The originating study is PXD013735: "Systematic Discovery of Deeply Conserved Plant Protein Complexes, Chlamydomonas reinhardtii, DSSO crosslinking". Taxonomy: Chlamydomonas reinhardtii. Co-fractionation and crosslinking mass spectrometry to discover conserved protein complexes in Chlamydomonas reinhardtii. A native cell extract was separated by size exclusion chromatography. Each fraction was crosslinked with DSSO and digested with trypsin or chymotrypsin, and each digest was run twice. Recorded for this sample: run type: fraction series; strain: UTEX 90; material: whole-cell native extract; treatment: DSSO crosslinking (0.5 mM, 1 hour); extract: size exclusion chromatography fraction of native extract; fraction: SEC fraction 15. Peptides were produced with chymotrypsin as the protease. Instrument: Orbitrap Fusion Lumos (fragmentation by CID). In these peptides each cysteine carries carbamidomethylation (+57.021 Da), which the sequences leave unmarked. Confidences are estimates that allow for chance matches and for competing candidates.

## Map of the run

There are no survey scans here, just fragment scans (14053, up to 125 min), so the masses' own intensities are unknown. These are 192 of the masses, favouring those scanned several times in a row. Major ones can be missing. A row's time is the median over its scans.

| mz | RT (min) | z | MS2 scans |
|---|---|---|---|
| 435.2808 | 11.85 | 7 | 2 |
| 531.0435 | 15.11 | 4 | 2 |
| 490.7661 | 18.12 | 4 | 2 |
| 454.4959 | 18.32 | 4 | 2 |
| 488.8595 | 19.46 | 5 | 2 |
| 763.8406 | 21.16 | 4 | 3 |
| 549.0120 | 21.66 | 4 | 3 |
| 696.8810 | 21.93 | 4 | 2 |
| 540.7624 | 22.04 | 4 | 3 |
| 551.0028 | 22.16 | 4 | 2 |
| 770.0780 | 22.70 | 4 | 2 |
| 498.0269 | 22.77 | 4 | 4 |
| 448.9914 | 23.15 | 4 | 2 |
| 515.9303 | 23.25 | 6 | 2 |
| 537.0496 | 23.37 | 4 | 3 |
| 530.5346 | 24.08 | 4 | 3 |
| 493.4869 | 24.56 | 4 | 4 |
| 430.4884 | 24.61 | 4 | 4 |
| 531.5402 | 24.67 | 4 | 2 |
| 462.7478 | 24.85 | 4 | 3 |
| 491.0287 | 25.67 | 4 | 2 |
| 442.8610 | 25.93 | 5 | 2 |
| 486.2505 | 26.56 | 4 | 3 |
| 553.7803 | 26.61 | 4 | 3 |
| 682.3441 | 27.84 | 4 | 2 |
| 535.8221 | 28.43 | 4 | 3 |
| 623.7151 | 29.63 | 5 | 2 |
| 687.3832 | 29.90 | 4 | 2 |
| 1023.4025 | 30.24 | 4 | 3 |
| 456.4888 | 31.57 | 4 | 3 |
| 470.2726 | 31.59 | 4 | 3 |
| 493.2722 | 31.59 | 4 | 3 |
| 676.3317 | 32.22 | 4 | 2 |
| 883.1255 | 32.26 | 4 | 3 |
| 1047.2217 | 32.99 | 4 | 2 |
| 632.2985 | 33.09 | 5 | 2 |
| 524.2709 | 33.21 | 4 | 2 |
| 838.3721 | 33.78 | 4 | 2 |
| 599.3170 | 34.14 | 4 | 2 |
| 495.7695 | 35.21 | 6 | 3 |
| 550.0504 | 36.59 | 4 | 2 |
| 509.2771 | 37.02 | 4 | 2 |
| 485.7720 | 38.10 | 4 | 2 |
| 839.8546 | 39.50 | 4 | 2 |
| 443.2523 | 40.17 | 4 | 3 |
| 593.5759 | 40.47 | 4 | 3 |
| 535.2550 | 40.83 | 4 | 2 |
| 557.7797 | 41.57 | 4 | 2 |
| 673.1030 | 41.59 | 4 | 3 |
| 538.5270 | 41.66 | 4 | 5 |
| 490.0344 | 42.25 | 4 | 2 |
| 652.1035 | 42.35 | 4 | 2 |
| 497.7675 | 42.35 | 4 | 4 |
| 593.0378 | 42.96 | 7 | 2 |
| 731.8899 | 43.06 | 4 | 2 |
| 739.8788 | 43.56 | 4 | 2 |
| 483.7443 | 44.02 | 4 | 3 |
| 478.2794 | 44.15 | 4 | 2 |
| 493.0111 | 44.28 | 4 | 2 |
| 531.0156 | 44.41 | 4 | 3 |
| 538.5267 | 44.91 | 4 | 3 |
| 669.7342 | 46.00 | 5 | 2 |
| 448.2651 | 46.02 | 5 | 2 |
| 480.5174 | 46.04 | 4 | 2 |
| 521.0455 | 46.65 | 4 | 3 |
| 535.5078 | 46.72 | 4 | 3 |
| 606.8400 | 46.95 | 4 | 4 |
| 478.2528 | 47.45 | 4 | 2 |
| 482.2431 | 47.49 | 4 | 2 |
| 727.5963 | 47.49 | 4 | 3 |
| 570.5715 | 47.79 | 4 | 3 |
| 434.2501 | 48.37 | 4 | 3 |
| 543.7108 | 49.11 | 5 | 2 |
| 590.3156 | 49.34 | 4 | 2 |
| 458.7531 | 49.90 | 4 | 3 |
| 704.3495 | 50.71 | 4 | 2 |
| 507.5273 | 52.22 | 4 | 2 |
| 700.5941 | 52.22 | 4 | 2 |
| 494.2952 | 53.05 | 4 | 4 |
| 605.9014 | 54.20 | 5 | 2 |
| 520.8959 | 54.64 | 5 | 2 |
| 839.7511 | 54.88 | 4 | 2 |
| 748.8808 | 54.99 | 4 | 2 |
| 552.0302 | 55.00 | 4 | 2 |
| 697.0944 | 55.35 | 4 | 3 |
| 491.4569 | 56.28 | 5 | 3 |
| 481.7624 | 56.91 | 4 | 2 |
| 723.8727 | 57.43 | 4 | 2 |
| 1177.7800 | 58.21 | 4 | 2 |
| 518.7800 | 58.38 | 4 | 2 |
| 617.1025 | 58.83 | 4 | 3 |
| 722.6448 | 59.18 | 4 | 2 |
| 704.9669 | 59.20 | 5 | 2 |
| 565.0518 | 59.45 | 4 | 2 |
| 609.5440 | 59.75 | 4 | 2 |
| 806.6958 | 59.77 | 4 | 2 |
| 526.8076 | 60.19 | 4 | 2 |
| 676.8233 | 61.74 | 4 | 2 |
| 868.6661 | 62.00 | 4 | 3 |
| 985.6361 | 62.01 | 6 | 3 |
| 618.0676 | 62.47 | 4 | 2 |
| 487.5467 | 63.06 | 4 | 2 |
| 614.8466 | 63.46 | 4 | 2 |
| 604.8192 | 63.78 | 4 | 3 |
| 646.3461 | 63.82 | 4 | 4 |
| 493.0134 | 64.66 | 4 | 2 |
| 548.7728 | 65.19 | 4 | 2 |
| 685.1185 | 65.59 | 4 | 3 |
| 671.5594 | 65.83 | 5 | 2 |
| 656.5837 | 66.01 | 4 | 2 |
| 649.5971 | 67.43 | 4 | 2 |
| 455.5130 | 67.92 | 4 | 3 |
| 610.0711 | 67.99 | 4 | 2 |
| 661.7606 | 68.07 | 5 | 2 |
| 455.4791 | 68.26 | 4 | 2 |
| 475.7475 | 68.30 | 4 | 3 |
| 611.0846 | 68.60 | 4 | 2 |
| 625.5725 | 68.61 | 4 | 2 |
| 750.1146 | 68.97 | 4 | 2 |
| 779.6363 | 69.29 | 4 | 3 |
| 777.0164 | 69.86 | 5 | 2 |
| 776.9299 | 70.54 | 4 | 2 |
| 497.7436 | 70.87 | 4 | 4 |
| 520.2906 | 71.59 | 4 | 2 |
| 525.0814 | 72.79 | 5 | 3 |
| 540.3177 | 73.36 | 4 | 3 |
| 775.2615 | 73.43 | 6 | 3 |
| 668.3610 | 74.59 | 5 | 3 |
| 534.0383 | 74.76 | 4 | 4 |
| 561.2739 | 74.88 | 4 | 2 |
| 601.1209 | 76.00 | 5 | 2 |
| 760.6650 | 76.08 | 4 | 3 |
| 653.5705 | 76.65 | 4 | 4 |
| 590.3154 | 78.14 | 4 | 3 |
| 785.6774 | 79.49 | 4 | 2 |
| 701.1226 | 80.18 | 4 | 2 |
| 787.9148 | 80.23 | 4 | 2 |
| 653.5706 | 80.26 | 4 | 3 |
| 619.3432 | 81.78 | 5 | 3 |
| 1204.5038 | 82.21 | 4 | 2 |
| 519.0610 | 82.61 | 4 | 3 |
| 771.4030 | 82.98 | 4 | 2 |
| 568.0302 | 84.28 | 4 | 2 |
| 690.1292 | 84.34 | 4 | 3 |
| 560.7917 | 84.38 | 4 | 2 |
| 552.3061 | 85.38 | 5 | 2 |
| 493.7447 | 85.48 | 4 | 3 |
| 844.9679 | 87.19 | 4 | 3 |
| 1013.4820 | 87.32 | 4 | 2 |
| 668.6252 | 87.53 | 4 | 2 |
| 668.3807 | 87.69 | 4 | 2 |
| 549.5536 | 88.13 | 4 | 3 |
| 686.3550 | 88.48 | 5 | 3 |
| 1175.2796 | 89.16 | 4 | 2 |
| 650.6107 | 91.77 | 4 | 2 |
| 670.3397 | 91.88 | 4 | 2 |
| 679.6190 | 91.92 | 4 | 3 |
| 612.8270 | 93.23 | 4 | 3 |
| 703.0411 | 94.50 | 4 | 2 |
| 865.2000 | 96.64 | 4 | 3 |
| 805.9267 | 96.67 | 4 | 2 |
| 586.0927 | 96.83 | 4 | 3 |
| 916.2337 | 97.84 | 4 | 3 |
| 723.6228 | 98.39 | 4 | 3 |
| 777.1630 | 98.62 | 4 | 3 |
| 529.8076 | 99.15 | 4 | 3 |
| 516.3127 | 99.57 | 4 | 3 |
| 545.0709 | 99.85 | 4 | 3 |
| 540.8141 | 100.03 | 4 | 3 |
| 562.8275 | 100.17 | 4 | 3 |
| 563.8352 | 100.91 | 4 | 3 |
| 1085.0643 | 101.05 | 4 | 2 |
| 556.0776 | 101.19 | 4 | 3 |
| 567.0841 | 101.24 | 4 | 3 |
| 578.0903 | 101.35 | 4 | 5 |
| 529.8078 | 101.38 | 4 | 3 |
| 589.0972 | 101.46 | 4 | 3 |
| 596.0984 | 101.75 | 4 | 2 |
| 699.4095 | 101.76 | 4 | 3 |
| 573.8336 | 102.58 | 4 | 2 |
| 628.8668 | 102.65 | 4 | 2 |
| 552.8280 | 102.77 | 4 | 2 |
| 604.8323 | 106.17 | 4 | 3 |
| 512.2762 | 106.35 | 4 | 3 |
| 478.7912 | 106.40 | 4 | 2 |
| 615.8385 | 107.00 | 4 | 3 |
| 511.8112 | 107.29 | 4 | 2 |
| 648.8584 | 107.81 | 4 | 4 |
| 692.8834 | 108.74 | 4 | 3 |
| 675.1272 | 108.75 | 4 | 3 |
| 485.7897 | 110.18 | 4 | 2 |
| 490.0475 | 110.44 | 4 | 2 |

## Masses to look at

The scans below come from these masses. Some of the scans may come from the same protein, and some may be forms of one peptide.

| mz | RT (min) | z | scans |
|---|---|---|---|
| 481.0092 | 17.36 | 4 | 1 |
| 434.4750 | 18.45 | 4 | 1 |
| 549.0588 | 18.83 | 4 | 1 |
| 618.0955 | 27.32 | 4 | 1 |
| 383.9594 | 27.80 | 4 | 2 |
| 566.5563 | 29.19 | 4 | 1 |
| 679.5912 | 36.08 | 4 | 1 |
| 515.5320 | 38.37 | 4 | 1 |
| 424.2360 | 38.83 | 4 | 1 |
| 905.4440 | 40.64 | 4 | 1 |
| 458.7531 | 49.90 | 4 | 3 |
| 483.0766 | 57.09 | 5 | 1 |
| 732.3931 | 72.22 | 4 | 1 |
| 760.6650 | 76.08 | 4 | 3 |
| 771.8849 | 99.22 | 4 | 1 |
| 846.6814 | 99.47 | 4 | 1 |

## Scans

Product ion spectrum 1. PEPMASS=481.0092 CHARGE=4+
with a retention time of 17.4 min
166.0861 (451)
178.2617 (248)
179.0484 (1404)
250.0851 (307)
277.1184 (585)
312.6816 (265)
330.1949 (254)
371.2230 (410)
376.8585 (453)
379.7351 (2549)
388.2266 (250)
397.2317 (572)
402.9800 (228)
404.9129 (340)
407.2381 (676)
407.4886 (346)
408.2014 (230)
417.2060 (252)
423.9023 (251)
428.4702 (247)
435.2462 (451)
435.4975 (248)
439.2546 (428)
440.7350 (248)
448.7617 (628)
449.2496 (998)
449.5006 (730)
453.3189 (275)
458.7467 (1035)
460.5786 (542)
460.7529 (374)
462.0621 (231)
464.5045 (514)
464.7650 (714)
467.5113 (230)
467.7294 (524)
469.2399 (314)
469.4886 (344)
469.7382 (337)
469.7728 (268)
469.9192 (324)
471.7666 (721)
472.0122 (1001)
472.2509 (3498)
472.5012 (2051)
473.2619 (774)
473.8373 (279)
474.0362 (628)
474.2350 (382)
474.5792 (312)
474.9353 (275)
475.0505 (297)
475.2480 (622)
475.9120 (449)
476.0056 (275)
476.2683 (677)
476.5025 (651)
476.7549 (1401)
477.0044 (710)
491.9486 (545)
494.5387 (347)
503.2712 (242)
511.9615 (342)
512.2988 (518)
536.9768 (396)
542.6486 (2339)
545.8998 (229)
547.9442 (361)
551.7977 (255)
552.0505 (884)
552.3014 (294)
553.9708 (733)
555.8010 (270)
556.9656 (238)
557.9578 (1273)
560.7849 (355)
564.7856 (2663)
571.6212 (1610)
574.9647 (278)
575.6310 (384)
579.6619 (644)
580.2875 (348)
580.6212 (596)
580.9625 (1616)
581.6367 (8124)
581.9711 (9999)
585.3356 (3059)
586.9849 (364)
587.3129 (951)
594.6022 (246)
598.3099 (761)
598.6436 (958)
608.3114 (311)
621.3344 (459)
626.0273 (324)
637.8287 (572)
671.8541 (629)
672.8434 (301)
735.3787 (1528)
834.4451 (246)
Potential peptides: not identified

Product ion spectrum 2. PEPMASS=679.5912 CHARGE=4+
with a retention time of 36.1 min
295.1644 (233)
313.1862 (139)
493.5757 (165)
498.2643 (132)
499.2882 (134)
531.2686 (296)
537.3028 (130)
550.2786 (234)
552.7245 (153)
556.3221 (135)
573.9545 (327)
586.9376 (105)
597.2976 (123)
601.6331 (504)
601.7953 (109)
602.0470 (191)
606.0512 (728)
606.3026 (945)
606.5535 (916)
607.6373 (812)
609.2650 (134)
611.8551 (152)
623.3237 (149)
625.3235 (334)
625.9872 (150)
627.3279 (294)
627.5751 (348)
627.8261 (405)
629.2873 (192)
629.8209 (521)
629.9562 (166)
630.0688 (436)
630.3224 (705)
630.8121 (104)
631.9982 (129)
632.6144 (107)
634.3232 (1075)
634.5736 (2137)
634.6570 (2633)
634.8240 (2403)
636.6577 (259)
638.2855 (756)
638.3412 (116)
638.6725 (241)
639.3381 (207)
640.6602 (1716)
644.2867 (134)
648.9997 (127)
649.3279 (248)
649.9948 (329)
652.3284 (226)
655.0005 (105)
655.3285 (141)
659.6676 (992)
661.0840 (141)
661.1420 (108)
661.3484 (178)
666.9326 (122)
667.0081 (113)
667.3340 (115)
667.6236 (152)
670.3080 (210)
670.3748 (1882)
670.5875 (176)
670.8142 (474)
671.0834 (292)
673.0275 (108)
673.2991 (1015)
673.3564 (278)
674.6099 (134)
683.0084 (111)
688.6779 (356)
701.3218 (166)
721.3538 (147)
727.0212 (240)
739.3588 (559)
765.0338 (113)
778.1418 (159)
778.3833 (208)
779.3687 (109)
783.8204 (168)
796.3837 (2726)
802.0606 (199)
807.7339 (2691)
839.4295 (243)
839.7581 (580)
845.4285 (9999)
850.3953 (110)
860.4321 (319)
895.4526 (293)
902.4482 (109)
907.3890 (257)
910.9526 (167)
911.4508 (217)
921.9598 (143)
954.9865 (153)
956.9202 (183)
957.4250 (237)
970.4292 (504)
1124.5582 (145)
Potential peptides:
1. VRSADGDEGGRHQLIGATVGSDNKLY | 0.99
Labelled peaks: 295.1644 [y2], 493.5757 [b14+++], 531.2686 [b15+++], 537.3028 [y4], 550.2786 [b16+++], 573.9545 [b17+++], 607.6373 [b18+++], 634.3232 [y5-H2O], 640.6602 [b19+++], 652.3284 [y5], 659.6676 [b20+++], 688.6779 [b21+++], 701.3218 [b7], 721.3538 [y6-H2O], 727.0212 [b22+++], 739.3588 [y6], 765.0338 [b23+++], 796.3837 [y7], 807.7339 [b24+++], 845.4285 [b25+++], 860.4321 [b17++], 895.4526 [y8], 902.4482 [b18-NH3++], 910.9526 [b18++], 911.4508 [b18++ iso1], 1124.5582 [y11]

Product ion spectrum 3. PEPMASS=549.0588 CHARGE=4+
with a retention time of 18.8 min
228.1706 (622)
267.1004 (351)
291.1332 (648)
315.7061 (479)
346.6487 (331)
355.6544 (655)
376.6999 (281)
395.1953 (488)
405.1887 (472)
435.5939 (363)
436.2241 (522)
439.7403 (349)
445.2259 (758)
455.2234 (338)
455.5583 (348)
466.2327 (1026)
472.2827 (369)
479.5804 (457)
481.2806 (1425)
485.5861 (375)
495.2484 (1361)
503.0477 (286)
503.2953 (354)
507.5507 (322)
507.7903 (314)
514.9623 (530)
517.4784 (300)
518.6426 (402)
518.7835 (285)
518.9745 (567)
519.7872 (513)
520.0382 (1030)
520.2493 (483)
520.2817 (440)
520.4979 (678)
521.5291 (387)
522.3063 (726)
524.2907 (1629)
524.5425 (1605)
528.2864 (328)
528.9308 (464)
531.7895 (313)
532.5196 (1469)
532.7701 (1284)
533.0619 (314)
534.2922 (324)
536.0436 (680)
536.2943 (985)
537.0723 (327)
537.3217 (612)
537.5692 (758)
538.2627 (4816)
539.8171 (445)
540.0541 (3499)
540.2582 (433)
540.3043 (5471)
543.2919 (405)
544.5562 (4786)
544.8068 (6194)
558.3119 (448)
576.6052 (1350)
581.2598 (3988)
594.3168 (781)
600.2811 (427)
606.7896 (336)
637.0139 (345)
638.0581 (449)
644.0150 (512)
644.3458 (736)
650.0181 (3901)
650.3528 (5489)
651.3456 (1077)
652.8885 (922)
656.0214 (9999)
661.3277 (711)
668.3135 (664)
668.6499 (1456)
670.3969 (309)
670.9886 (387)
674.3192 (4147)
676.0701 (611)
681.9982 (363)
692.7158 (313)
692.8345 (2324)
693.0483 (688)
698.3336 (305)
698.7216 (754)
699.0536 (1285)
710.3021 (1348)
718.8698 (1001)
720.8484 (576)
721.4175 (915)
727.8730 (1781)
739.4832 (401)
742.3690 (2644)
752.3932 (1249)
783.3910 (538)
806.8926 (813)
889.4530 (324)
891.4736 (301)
Potential peptides:
1. VKGKVVQPKQPDHTESRLF | 0.99
Labelled peaks: 228.1706 [b2], 376.6999 [y6++], 435.5939 [b12+++], 436.2241 [y7-H2O++], 445.2259 [y7++], 481.2806 [b13+++], 485.5861 [y12+++], 514.9623 [b14+++], 522.3063 [y4], 524.2907 [y18++++], 524.5425 [y18++++ iso1], 544.5562 [p-H2O++++], 544.8068 [p-NH3++++], 594.3168 [y15+++], 606.7896 [y10-NH3++], 637.0139 [y16+++], 651.3456 [y5], 652.8885 [b12++], 656.0214 [y17+++], 698.7216 [y18+++], 699.0536 [y18+++ iso1], 718.8698 [y12-H2O++], 721.4175 [b13++], 727.8730 [y12++], 739.4832 [b7], 752.3932 [y6], 783.3910 [y13-NH3++], 889.4530 [y7]

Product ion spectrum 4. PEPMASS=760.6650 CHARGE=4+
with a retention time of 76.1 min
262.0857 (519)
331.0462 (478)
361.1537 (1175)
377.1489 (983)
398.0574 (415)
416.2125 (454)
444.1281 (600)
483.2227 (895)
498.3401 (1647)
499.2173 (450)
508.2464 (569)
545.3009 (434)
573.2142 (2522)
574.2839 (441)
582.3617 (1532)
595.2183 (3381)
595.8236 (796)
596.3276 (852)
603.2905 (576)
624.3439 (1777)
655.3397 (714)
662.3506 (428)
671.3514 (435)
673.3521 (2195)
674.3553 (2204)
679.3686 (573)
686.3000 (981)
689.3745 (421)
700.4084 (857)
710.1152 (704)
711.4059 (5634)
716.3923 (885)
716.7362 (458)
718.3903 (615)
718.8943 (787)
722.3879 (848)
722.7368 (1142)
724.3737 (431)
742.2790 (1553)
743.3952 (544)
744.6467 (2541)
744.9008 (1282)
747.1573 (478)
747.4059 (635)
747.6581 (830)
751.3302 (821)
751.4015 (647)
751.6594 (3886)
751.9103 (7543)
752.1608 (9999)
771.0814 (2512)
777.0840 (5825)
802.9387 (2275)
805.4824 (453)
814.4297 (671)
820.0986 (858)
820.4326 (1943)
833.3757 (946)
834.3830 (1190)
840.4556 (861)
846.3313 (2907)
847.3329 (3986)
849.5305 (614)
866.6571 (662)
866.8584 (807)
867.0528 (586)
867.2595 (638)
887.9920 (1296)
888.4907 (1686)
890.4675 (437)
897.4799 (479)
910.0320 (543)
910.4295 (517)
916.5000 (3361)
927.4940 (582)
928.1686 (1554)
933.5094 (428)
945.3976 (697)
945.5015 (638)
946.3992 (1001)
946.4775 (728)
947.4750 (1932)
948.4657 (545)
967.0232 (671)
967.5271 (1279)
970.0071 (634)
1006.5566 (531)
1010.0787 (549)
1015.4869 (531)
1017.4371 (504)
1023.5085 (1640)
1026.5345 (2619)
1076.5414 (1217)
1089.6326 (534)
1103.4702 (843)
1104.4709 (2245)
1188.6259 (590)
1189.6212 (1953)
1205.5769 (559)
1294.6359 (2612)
Potential peptides:
1. LQLQVEPPTTTGGIPATIEAVEKRKAEY | 0.90
Labelled peaks: 582.3617 [b5], 711.4059 [b6], 718.8943 [y12++], 777.0840 [y22+++], 802.9387 [y14++], 820.0986 [y23+++], 820.4326 [y23+++ iso1], 887.9920 [y16++], 888.4907 [b8-NH3], 916.5000 [y17++], 933.5094 [y26+++], 967.0232 [y18++], 967.5271 [y18++ iso1], 1006.5566 [b9]

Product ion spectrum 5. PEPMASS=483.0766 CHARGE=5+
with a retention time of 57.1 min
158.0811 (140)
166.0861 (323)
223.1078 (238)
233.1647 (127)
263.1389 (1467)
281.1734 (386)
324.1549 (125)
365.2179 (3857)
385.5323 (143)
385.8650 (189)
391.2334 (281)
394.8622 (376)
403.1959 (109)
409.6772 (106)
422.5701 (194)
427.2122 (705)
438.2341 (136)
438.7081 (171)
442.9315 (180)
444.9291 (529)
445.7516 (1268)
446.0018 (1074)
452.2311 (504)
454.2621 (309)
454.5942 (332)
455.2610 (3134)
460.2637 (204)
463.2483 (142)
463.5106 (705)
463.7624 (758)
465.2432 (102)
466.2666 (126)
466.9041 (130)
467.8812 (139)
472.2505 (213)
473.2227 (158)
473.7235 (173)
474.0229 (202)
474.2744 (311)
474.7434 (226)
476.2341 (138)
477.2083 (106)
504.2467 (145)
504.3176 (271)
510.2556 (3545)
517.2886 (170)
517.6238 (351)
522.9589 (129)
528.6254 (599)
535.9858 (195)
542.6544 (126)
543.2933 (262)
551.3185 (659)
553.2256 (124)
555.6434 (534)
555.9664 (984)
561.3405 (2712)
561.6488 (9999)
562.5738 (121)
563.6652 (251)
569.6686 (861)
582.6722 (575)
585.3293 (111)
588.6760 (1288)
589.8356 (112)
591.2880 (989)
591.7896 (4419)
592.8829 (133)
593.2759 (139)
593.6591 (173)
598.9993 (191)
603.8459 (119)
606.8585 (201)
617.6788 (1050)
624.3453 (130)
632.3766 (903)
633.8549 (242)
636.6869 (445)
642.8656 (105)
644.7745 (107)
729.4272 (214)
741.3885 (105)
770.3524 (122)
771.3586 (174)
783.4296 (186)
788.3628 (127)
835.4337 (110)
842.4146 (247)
Potential peptides:
1. TAVKEEVKAEAKAVEVPAGLKPF | 0.90
Labelled peaks: 166.0861 [y1], 263.1389 [y2], 281.1734 [y5++], 365.2179 [y7++], 391.2334 [y3], 442.9315 [y13+++], 504.3176 [y4], 528.6254 [b15+++], 543.2933 [b10++], 561.3405 [y5], 561.6488 [b16+++], 617.6788 [b18+++], 632.3766 [y6], 633.8549 [b12-H2O++], 636.6869 [b19+++], 642.8656 [b12++], 729.4272 [y7], 783.4296 [b15-H2O++]

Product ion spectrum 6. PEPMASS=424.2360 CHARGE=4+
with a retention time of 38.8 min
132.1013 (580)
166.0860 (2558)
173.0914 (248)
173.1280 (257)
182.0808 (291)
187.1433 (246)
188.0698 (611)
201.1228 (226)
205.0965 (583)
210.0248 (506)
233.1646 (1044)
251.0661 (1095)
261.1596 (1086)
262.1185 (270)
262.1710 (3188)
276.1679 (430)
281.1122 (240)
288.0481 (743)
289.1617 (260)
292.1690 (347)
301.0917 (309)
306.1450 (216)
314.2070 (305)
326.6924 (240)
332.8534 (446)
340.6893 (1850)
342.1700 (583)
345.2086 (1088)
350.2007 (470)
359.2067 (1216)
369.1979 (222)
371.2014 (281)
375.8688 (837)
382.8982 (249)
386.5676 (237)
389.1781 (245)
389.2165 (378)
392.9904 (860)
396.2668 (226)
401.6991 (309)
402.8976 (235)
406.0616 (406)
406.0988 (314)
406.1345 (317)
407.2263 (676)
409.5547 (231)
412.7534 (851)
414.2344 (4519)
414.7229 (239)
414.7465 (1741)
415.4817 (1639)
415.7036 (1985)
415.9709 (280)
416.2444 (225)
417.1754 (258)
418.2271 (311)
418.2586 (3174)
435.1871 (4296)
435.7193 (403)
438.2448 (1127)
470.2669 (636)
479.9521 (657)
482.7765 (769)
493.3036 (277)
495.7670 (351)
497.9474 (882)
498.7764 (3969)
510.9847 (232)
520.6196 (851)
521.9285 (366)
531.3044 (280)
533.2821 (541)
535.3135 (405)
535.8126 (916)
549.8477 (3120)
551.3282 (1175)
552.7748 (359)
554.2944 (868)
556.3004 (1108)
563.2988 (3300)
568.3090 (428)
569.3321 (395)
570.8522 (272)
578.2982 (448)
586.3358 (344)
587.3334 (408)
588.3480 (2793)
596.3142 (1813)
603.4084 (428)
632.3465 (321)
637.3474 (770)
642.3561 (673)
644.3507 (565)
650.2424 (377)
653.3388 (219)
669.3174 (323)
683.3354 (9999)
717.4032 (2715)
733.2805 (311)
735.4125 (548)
Potential peptides:
1. EGRLIEGDLKTGGHVL | 0.90
Labelled peaks: 132.1013 [y1], 276.1679 [b5-H2O++], 332.8534 [y10+++], 340.6893 [b6-H2O++], 369.1979 [b7-H2O++], 375.8688 [y11+++], 412.7534 [y8++], 414.2344 [int GDLK], 435.7193 [b8++], 438.2448 [b4-H2O], 470.2669 [y9++], 498.7764 [y10++], 551.3282 [b5-H2O], 554.2944 [y11-H2O++], 556.3004 [b10++], 563.2988 [y11++], 569.3321 [b5]

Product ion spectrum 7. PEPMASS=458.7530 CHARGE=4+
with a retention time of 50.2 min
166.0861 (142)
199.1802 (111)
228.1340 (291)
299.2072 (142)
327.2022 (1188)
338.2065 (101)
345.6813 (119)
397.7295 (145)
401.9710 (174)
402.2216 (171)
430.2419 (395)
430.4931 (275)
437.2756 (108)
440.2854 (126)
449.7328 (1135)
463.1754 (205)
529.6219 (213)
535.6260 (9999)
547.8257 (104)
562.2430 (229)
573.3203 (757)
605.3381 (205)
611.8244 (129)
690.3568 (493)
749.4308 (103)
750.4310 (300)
Potential peptides:
1. GGIPATIEAVEKRKAEY | 0.85
Labelled peaks: 228.1340 [b3], 397.7295 [y6++], 401.9710 [y14++++], 402.2216 [y14++++ iso1], 430.2419 [y15++++], 430.4931 [y15++++ iso1], 535.6260 [y14+++], 573.3203 [y15+++], 611.8244 [y10++]

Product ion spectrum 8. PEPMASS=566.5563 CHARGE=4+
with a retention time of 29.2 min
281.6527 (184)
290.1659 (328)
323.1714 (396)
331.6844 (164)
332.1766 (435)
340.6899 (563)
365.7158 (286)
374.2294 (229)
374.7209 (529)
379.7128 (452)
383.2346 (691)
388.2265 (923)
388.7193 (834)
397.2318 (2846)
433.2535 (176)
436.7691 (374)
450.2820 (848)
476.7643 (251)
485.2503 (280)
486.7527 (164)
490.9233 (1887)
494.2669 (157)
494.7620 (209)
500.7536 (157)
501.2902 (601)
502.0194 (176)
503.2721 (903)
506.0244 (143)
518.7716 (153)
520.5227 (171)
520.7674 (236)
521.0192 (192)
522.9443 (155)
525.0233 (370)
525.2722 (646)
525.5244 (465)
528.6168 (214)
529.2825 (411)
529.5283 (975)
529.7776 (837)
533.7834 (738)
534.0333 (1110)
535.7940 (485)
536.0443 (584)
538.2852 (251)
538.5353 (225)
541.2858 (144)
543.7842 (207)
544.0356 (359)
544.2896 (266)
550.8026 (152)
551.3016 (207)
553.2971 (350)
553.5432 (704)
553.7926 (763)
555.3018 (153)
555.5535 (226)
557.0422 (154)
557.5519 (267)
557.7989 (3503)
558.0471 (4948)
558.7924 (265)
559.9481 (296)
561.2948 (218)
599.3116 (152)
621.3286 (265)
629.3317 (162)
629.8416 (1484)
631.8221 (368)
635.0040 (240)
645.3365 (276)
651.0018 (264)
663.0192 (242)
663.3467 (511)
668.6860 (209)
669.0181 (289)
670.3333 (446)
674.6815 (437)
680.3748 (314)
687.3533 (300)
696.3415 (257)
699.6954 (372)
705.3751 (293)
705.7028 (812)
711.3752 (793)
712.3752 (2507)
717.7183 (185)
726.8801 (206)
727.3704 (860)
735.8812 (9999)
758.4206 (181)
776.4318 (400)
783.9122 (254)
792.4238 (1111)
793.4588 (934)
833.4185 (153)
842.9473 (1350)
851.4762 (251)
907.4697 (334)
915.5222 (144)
Potential peptides:
1. KLAHETLPDQEEKRVQTQL | 0.99
Labelled peaks: 281.6527 [b5-NH3++], 290.1659 [b5++], 331.6844 [b6-H2O++], 332.1766 [b6-NH3++], 340.6899 [b6++], 388.2265 [b7-H2O++], 388.7193 [b7-NH3++], 397.2318 [b7++], 433.2535 [b4-NH3], 436.7691 [y7++], 450.2820 [b4], 490.9233 [y12+++], 494.2669 [b9-H2O++], 494.7620 [b9-NH3++], 501.2902 [y8++], 503.2721 [b9++], 528.6168 [y13+++], 558.7924 [b10-NH3++], 621.3286 [y10-NH3++], 629.8416 [y10++], 631.8221 [b11++], 635.0040 [b16+++], 651.0018 [y16+++], 663.3467 [b6-NH3], 668.6860 [b17+++], 669.0181 [b17+++ iso1], 674.6815 [y17+++], 680.3748 [b6], 687.3533 [y11++], 696.3415 [b12++], 711.3752 [b18+++], 712.3752 [y18+++], 726.8801 [y12-H2O++], 727.3704 [y12-NH3++], 735.8812 [y12++], 776.4318 [b7-NH3], 783.9122 [y13-NH3++], 792.4238 [y13++], 793.4588 [b7], 842.9473 [y14++], 907.4697 [y15++]

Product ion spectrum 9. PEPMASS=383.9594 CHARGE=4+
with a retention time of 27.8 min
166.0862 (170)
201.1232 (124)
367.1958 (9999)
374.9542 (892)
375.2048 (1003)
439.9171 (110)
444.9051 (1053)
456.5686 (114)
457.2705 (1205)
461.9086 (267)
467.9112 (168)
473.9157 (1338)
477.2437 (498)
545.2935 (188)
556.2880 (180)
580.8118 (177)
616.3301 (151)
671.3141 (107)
Potential peptides:
1. LSTAASEDRLKRW | 0.90
Labelled peaks: 201.1232 [b2], 444.9051 [y11+++], 473.9157 [y12+++], 545.2935 [y8++], 580.8118 [y9++], 616.3301 [y10++]

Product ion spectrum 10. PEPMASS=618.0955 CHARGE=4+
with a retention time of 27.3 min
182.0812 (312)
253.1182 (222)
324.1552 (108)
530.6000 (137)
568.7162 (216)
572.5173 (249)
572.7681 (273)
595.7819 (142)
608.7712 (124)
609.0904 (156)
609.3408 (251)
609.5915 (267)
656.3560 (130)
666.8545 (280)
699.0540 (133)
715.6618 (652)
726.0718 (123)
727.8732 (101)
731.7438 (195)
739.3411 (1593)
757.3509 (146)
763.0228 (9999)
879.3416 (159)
Potential peptides:
1. IYVKGKVVQPKQPDHTESRLF | 0.60
Labelled peaks: 727.8732 [y12++], 731.7438 [y19+++]

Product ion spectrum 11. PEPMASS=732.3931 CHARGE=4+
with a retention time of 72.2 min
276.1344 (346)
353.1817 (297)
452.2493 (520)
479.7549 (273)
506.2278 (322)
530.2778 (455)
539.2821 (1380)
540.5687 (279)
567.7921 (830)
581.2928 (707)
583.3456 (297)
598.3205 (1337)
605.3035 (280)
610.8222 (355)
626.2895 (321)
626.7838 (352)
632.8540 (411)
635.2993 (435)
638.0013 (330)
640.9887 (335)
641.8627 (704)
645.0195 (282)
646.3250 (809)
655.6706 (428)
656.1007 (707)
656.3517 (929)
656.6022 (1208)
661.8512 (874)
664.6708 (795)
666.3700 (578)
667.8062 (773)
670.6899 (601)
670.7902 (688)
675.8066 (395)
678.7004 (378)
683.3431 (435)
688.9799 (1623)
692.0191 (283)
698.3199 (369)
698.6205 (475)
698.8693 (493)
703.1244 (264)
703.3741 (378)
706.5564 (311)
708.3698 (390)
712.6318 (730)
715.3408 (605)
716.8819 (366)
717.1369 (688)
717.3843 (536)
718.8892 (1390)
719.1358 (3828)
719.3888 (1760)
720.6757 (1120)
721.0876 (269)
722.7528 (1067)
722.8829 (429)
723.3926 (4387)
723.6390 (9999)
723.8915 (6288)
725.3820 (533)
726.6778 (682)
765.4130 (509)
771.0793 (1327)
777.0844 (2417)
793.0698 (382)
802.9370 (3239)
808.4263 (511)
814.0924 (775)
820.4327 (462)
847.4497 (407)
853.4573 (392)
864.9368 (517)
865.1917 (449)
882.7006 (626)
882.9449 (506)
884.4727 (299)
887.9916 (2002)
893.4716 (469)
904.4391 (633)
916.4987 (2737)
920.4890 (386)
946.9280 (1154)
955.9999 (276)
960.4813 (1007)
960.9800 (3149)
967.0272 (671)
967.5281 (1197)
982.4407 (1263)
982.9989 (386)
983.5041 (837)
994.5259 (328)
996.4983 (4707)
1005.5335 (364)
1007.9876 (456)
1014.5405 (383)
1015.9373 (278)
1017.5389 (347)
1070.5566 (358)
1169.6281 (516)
Relative to scan 4, the neutral mass is about 113.09 Da lighter. Recurring here: that scan's y12++, y14++, y16++, y17++, y18++ and y22+++. Moved by the same mass: that scan's b6 to 598.3205 (b5 here), b9 to 893.4716 (b8 here).
Potential peptides:
1. QLQVEPPTTTGGIPATIEAVEKRKAEY | 0.90
Labelled peaks: 353.1817 [b3-NH3], 452.2493 [b4-NH3], 581.2928 [b5-NH3], 598.3205 [b5], 645.0195 [y18+++], 678.7004 [y19+++], 718.8892 [y12++], 719.3888 [y12++ iso1], 777.0844 [y22+++], 802.9370 [y14++], 887.9916 [y16++], 893.4716 [b8], 916.4987 [y17++], 967.0272 [y18++], 967.5281 [y18++ iso1], 994.5259 [b9], 1005.5335 [y8-NH3], 1017.5389 [y19++]

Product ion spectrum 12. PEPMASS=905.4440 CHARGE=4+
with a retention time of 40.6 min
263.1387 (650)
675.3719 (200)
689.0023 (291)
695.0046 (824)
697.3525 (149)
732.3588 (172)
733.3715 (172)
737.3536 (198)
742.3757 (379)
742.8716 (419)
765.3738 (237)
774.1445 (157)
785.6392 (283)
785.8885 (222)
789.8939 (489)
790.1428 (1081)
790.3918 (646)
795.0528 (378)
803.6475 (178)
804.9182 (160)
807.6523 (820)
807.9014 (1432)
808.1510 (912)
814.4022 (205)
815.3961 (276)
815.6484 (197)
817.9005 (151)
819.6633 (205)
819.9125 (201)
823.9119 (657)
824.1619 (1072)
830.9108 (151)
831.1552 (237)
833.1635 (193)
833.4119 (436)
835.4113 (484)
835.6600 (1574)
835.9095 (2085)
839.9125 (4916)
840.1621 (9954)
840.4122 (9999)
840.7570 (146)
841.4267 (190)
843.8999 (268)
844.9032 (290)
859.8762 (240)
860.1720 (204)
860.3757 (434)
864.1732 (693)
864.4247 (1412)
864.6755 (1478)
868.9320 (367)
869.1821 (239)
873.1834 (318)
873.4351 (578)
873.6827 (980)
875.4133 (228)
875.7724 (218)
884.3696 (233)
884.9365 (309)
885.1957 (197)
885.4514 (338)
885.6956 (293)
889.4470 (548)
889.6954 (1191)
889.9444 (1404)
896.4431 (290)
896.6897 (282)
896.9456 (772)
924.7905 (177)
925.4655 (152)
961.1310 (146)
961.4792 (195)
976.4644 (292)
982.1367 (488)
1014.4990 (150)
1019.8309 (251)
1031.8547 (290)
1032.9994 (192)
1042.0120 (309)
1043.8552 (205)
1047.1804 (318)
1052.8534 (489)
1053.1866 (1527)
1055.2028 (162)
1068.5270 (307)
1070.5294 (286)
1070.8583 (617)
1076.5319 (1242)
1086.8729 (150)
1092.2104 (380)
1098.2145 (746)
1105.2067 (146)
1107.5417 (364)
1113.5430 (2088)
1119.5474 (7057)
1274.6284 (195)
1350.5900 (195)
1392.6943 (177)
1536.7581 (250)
Potential peptides:
1. EERQKQREQRDAERQDETKAIM[+15.9949]GDIVAEPF | 0.90
Labelled peaks: 263.1387 [y2], 675.3719 [y6], 689.0023 [y18+++], 695.0046 [b16+++], 733.3715 [b11-H2O++], 742.3757 [b11++], 742.8716 [b11++ iso1], 790.3918 [y7], 814.4022 [b19+++], 833.4119 [b13-H2O++], 873.1834 [y29++++], 873.4351 [y29++++ iso1], 873.6827 [y29++++ iso2], 875.7724 [b21+++], 889.4470 [p-CH4SO++++], 889.6954 [p-CH4SO++++ iso1], 889.9444 [p-CH4SO++++ iso2], 924.7905 [b22+++], 982.1367 [b24+++], 1019.8309 [b25+++], 1032.9994 [y18++], 1042.0120 [b16++], 1052.8534 [b26+++], 1053.1866 [b26+++ iso1], 1068.5270 [y19++], 1076.5319 [b27+++], 1107.5417 [y10], 1119.5474 [b28+++], 1536.7581 [y14]

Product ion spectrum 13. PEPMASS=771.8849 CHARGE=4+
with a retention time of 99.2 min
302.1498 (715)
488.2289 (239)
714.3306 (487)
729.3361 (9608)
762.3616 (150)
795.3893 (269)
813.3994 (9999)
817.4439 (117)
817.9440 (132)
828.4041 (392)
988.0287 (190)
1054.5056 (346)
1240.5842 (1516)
Potential peptides:
1. RYEDNFDAVNNLVVIAQDTDKKAIADF | 0.60
Labelled peaks: 817.4439 [y15++], 817.9440 [y15++ iso1], 988.0287 [y18++]

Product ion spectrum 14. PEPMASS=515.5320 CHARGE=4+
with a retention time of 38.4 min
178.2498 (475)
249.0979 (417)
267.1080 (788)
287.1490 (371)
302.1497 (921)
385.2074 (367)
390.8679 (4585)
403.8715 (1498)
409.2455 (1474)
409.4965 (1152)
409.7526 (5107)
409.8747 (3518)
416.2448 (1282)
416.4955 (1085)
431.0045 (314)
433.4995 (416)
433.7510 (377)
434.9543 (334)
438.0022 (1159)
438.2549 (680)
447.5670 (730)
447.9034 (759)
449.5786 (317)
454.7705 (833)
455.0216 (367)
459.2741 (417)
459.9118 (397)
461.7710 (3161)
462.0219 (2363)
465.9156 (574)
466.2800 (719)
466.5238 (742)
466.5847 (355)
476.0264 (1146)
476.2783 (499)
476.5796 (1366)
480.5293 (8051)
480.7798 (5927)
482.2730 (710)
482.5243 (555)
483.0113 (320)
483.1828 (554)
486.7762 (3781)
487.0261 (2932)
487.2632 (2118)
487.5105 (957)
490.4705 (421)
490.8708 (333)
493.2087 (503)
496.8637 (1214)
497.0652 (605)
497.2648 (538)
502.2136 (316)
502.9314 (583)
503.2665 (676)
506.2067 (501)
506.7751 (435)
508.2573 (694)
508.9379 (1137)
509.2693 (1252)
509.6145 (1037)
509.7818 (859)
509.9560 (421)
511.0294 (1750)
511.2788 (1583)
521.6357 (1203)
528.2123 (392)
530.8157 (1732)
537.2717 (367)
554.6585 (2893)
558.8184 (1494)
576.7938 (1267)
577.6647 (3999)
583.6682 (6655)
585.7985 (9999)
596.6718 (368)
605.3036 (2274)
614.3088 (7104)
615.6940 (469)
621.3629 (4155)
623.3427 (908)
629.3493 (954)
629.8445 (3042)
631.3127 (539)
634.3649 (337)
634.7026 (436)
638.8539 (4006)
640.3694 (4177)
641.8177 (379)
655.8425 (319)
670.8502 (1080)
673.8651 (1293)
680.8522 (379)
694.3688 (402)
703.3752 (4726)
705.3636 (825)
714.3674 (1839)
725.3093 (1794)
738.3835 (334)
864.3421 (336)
Potential peptides:
1. DARLKETEAQRTGIMARL | 0.90
Labelled peaks: 449.5786 [y12+++], 459.2741 [y8++], 486.7762 [y17++++], 487.0261 [y17++++ iso1], 511.0294 [p-H2O++++], 511.2788 [p-NH3++++], 558.8184 [y10++], 623.3427 [y11++], 673.8651 [y12++], 738.3835 [y13++]

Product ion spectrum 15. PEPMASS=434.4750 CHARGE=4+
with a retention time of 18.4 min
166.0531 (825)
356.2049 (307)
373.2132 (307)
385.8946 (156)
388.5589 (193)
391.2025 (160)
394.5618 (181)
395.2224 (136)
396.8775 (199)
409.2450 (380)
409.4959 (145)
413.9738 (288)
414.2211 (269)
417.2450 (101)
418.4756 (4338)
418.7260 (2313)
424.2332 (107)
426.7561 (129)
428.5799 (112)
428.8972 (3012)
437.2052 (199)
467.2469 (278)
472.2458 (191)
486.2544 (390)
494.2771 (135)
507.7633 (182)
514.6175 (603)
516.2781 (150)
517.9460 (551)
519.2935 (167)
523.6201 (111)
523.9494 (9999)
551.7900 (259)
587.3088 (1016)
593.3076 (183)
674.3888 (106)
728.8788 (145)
Potential peptides:
1. DARLKETEAQRTGIM[+15.9949] | 0.99
Labelled peaks: 166.0531 [y1], 356.2049 [int AQR], 418.4756 [p-CH4SO++++], 418.7260 [p-CH4SO++++ iso1], 437.2052 [y4], 467.2469 [b12+++], 472.2458 [b8++], 486.2544 [b13+++], 507.7633 [b9++], 523.9494 [b14+++], 593.3076 [y5], 728.8788 [b13++]

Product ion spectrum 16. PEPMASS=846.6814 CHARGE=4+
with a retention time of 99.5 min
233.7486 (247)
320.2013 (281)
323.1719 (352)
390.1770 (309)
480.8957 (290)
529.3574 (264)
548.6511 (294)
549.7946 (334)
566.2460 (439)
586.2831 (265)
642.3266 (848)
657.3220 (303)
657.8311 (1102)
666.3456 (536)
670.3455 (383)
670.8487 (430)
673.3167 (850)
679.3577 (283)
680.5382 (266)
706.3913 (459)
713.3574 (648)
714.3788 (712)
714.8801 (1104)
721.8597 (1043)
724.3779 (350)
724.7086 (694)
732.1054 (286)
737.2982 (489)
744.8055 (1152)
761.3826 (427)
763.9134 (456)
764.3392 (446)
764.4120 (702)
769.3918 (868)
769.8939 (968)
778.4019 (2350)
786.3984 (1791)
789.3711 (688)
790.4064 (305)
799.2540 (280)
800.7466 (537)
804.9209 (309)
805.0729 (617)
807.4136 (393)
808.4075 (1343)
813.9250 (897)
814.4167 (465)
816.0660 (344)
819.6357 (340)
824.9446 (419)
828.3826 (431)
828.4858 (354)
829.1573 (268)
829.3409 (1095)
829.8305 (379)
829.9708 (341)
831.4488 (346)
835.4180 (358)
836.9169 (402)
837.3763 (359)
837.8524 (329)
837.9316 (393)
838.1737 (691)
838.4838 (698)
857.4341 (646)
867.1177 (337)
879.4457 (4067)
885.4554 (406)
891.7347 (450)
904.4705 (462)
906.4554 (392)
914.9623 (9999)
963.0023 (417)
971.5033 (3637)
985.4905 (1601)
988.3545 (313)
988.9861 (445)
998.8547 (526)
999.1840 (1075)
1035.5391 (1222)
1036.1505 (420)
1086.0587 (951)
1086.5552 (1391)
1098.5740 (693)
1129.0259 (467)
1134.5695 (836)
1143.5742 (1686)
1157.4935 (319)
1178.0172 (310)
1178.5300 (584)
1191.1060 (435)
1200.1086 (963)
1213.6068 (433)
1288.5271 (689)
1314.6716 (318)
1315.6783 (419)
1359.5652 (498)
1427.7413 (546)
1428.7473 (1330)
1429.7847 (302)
Potential peptides:
1. KESNDVIAQLDTQIAAANAVLDEAKAKADSHF | 0.90
Labelled peaks: 390.1770 [y3], 549.7946 [b10++], 657.3220 [y12-H2O++], 657.8311 [b12++], 673.3167 [b6], 721.8597 [b13++], 724.3779 [y21+++], 724.7086 [y21+++ iso1], 769.3918 [b14-H2O++], 769.8939 [b14-NH3++], 778.4019 [b14++], 786.3984 [b7], 804.9209 [b15-H2O++], 808.4075 [y15++], 813.9250 [b15++], 835.4180 [y16-NH3++], 857.4341 [b8], 879.4457 [y17++], 885.4554 [y8-H2O], 904.4705 [y26+++], 906.4554 [y18-NH3++], 914.9623 [y18++], 963.0023 [y19-NH3++], 971.5033 [y19++], 985.4905 [b9], 998.8547 [b29+++], 999.1840 [b29+++ iso1], 1035.5391 [y20++], 1086.0587 [y21++], 1086.5552 [y21++ iso1], 1098.5740 [b10], 1134.5695 [y22-H2O++], 1143.5742 [y22++], 1191.1060 [y23-H2O++], 1200.1086 [y23++], 1213.6068 [b11]

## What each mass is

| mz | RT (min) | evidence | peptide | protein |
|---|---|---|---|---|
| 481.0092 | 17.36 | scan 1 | unknown | - |
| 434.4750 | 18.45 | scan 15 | DARLKETEAQRTGIM[+15.9949] | Uncharacterized protein (A0A2K3D8I4) |
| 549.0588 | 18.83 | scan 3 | VKGKVVQPKQPDHTESRLF | Uncharacterized protein (A0A2K3D8I4) |
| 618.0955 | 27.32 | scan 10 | IYVKGKVVQPKQPDHTESRLF (uncertain) | Uncharacterized protein (A0A2K3D8I4), if the peptide is right |
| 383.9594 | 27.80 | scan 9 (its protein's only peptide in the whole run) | LSTAASEDRLKRW | Peptidase C1A papain C-terminal domain-containing protein (A0A2K3E5G0) (rests on one peptide) |
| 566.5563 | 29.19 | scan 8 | KLAHETLPDQEEKRVQTQL | Uncharacterized protein (A0A2K3D8I4) |
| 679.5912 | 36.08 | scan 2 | VRSADGDEGGRHQLIGATVGSDNKLY | PSBP |
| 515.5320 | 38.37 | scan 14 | DARLKETEAQRTGIMARL | Uncharacterized protein (A0A2K3D8I4) |
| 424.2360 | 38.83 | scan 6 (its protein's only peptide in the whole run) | EGRLIEGDLKTGGHVL | Protein kinase domain-containing protein (A0A2K3D2I5) (rests on one peptide) |
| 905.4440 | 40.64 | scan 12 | EERQKQREQRDAERQDETKAIM[+15.9949]GDIVAEPF | Uncharacterized protein (A0A2K3D8I4) |
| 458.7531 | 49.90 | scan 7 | GGIPATIEAVEKRKAEY | Uncharacterized protein (A0A2K3D8I4) |
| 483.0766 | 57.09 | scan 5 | TAVKEEVKAEAKAVEVPAGLKPF | Uncharacterized protein (A0A2K3D8I4) |
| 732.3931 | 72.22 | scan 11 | QLQVEPPTTTGGIPATIEAVEKRKAEY | Uncharacterized protein (A0A2K3D8I4) |
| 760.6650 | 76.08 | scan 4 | LQLQVEPPTTTGGIPATIEAVEKRKAEY | Uncharacterized protein (A0A2K3D8I4) |
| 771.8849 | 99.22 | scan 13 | RYEDNFDAVNNLVVIAQDTDKKAIADF (uncertain) | PSBP, if the peptide is right |
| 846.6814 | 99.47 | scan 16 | KESNDVIAQLDTQIAAANAVLDEAKAKADSHF | Uncharacterized protein (A0A2K3D8I4) |

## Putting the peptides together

- Scans 3, 4, 5, 7, 8, 11, 12, 14, 15 and 16: 10 peptides of Uncharacterized protein (CHLRE_11g478800v5, A0A2K3D8I4). These scans cover residues 38-56, 159-177, 194-243, 301-330, 348-370 and 425-452 of its 678 residues. Scan 10 may belong here too.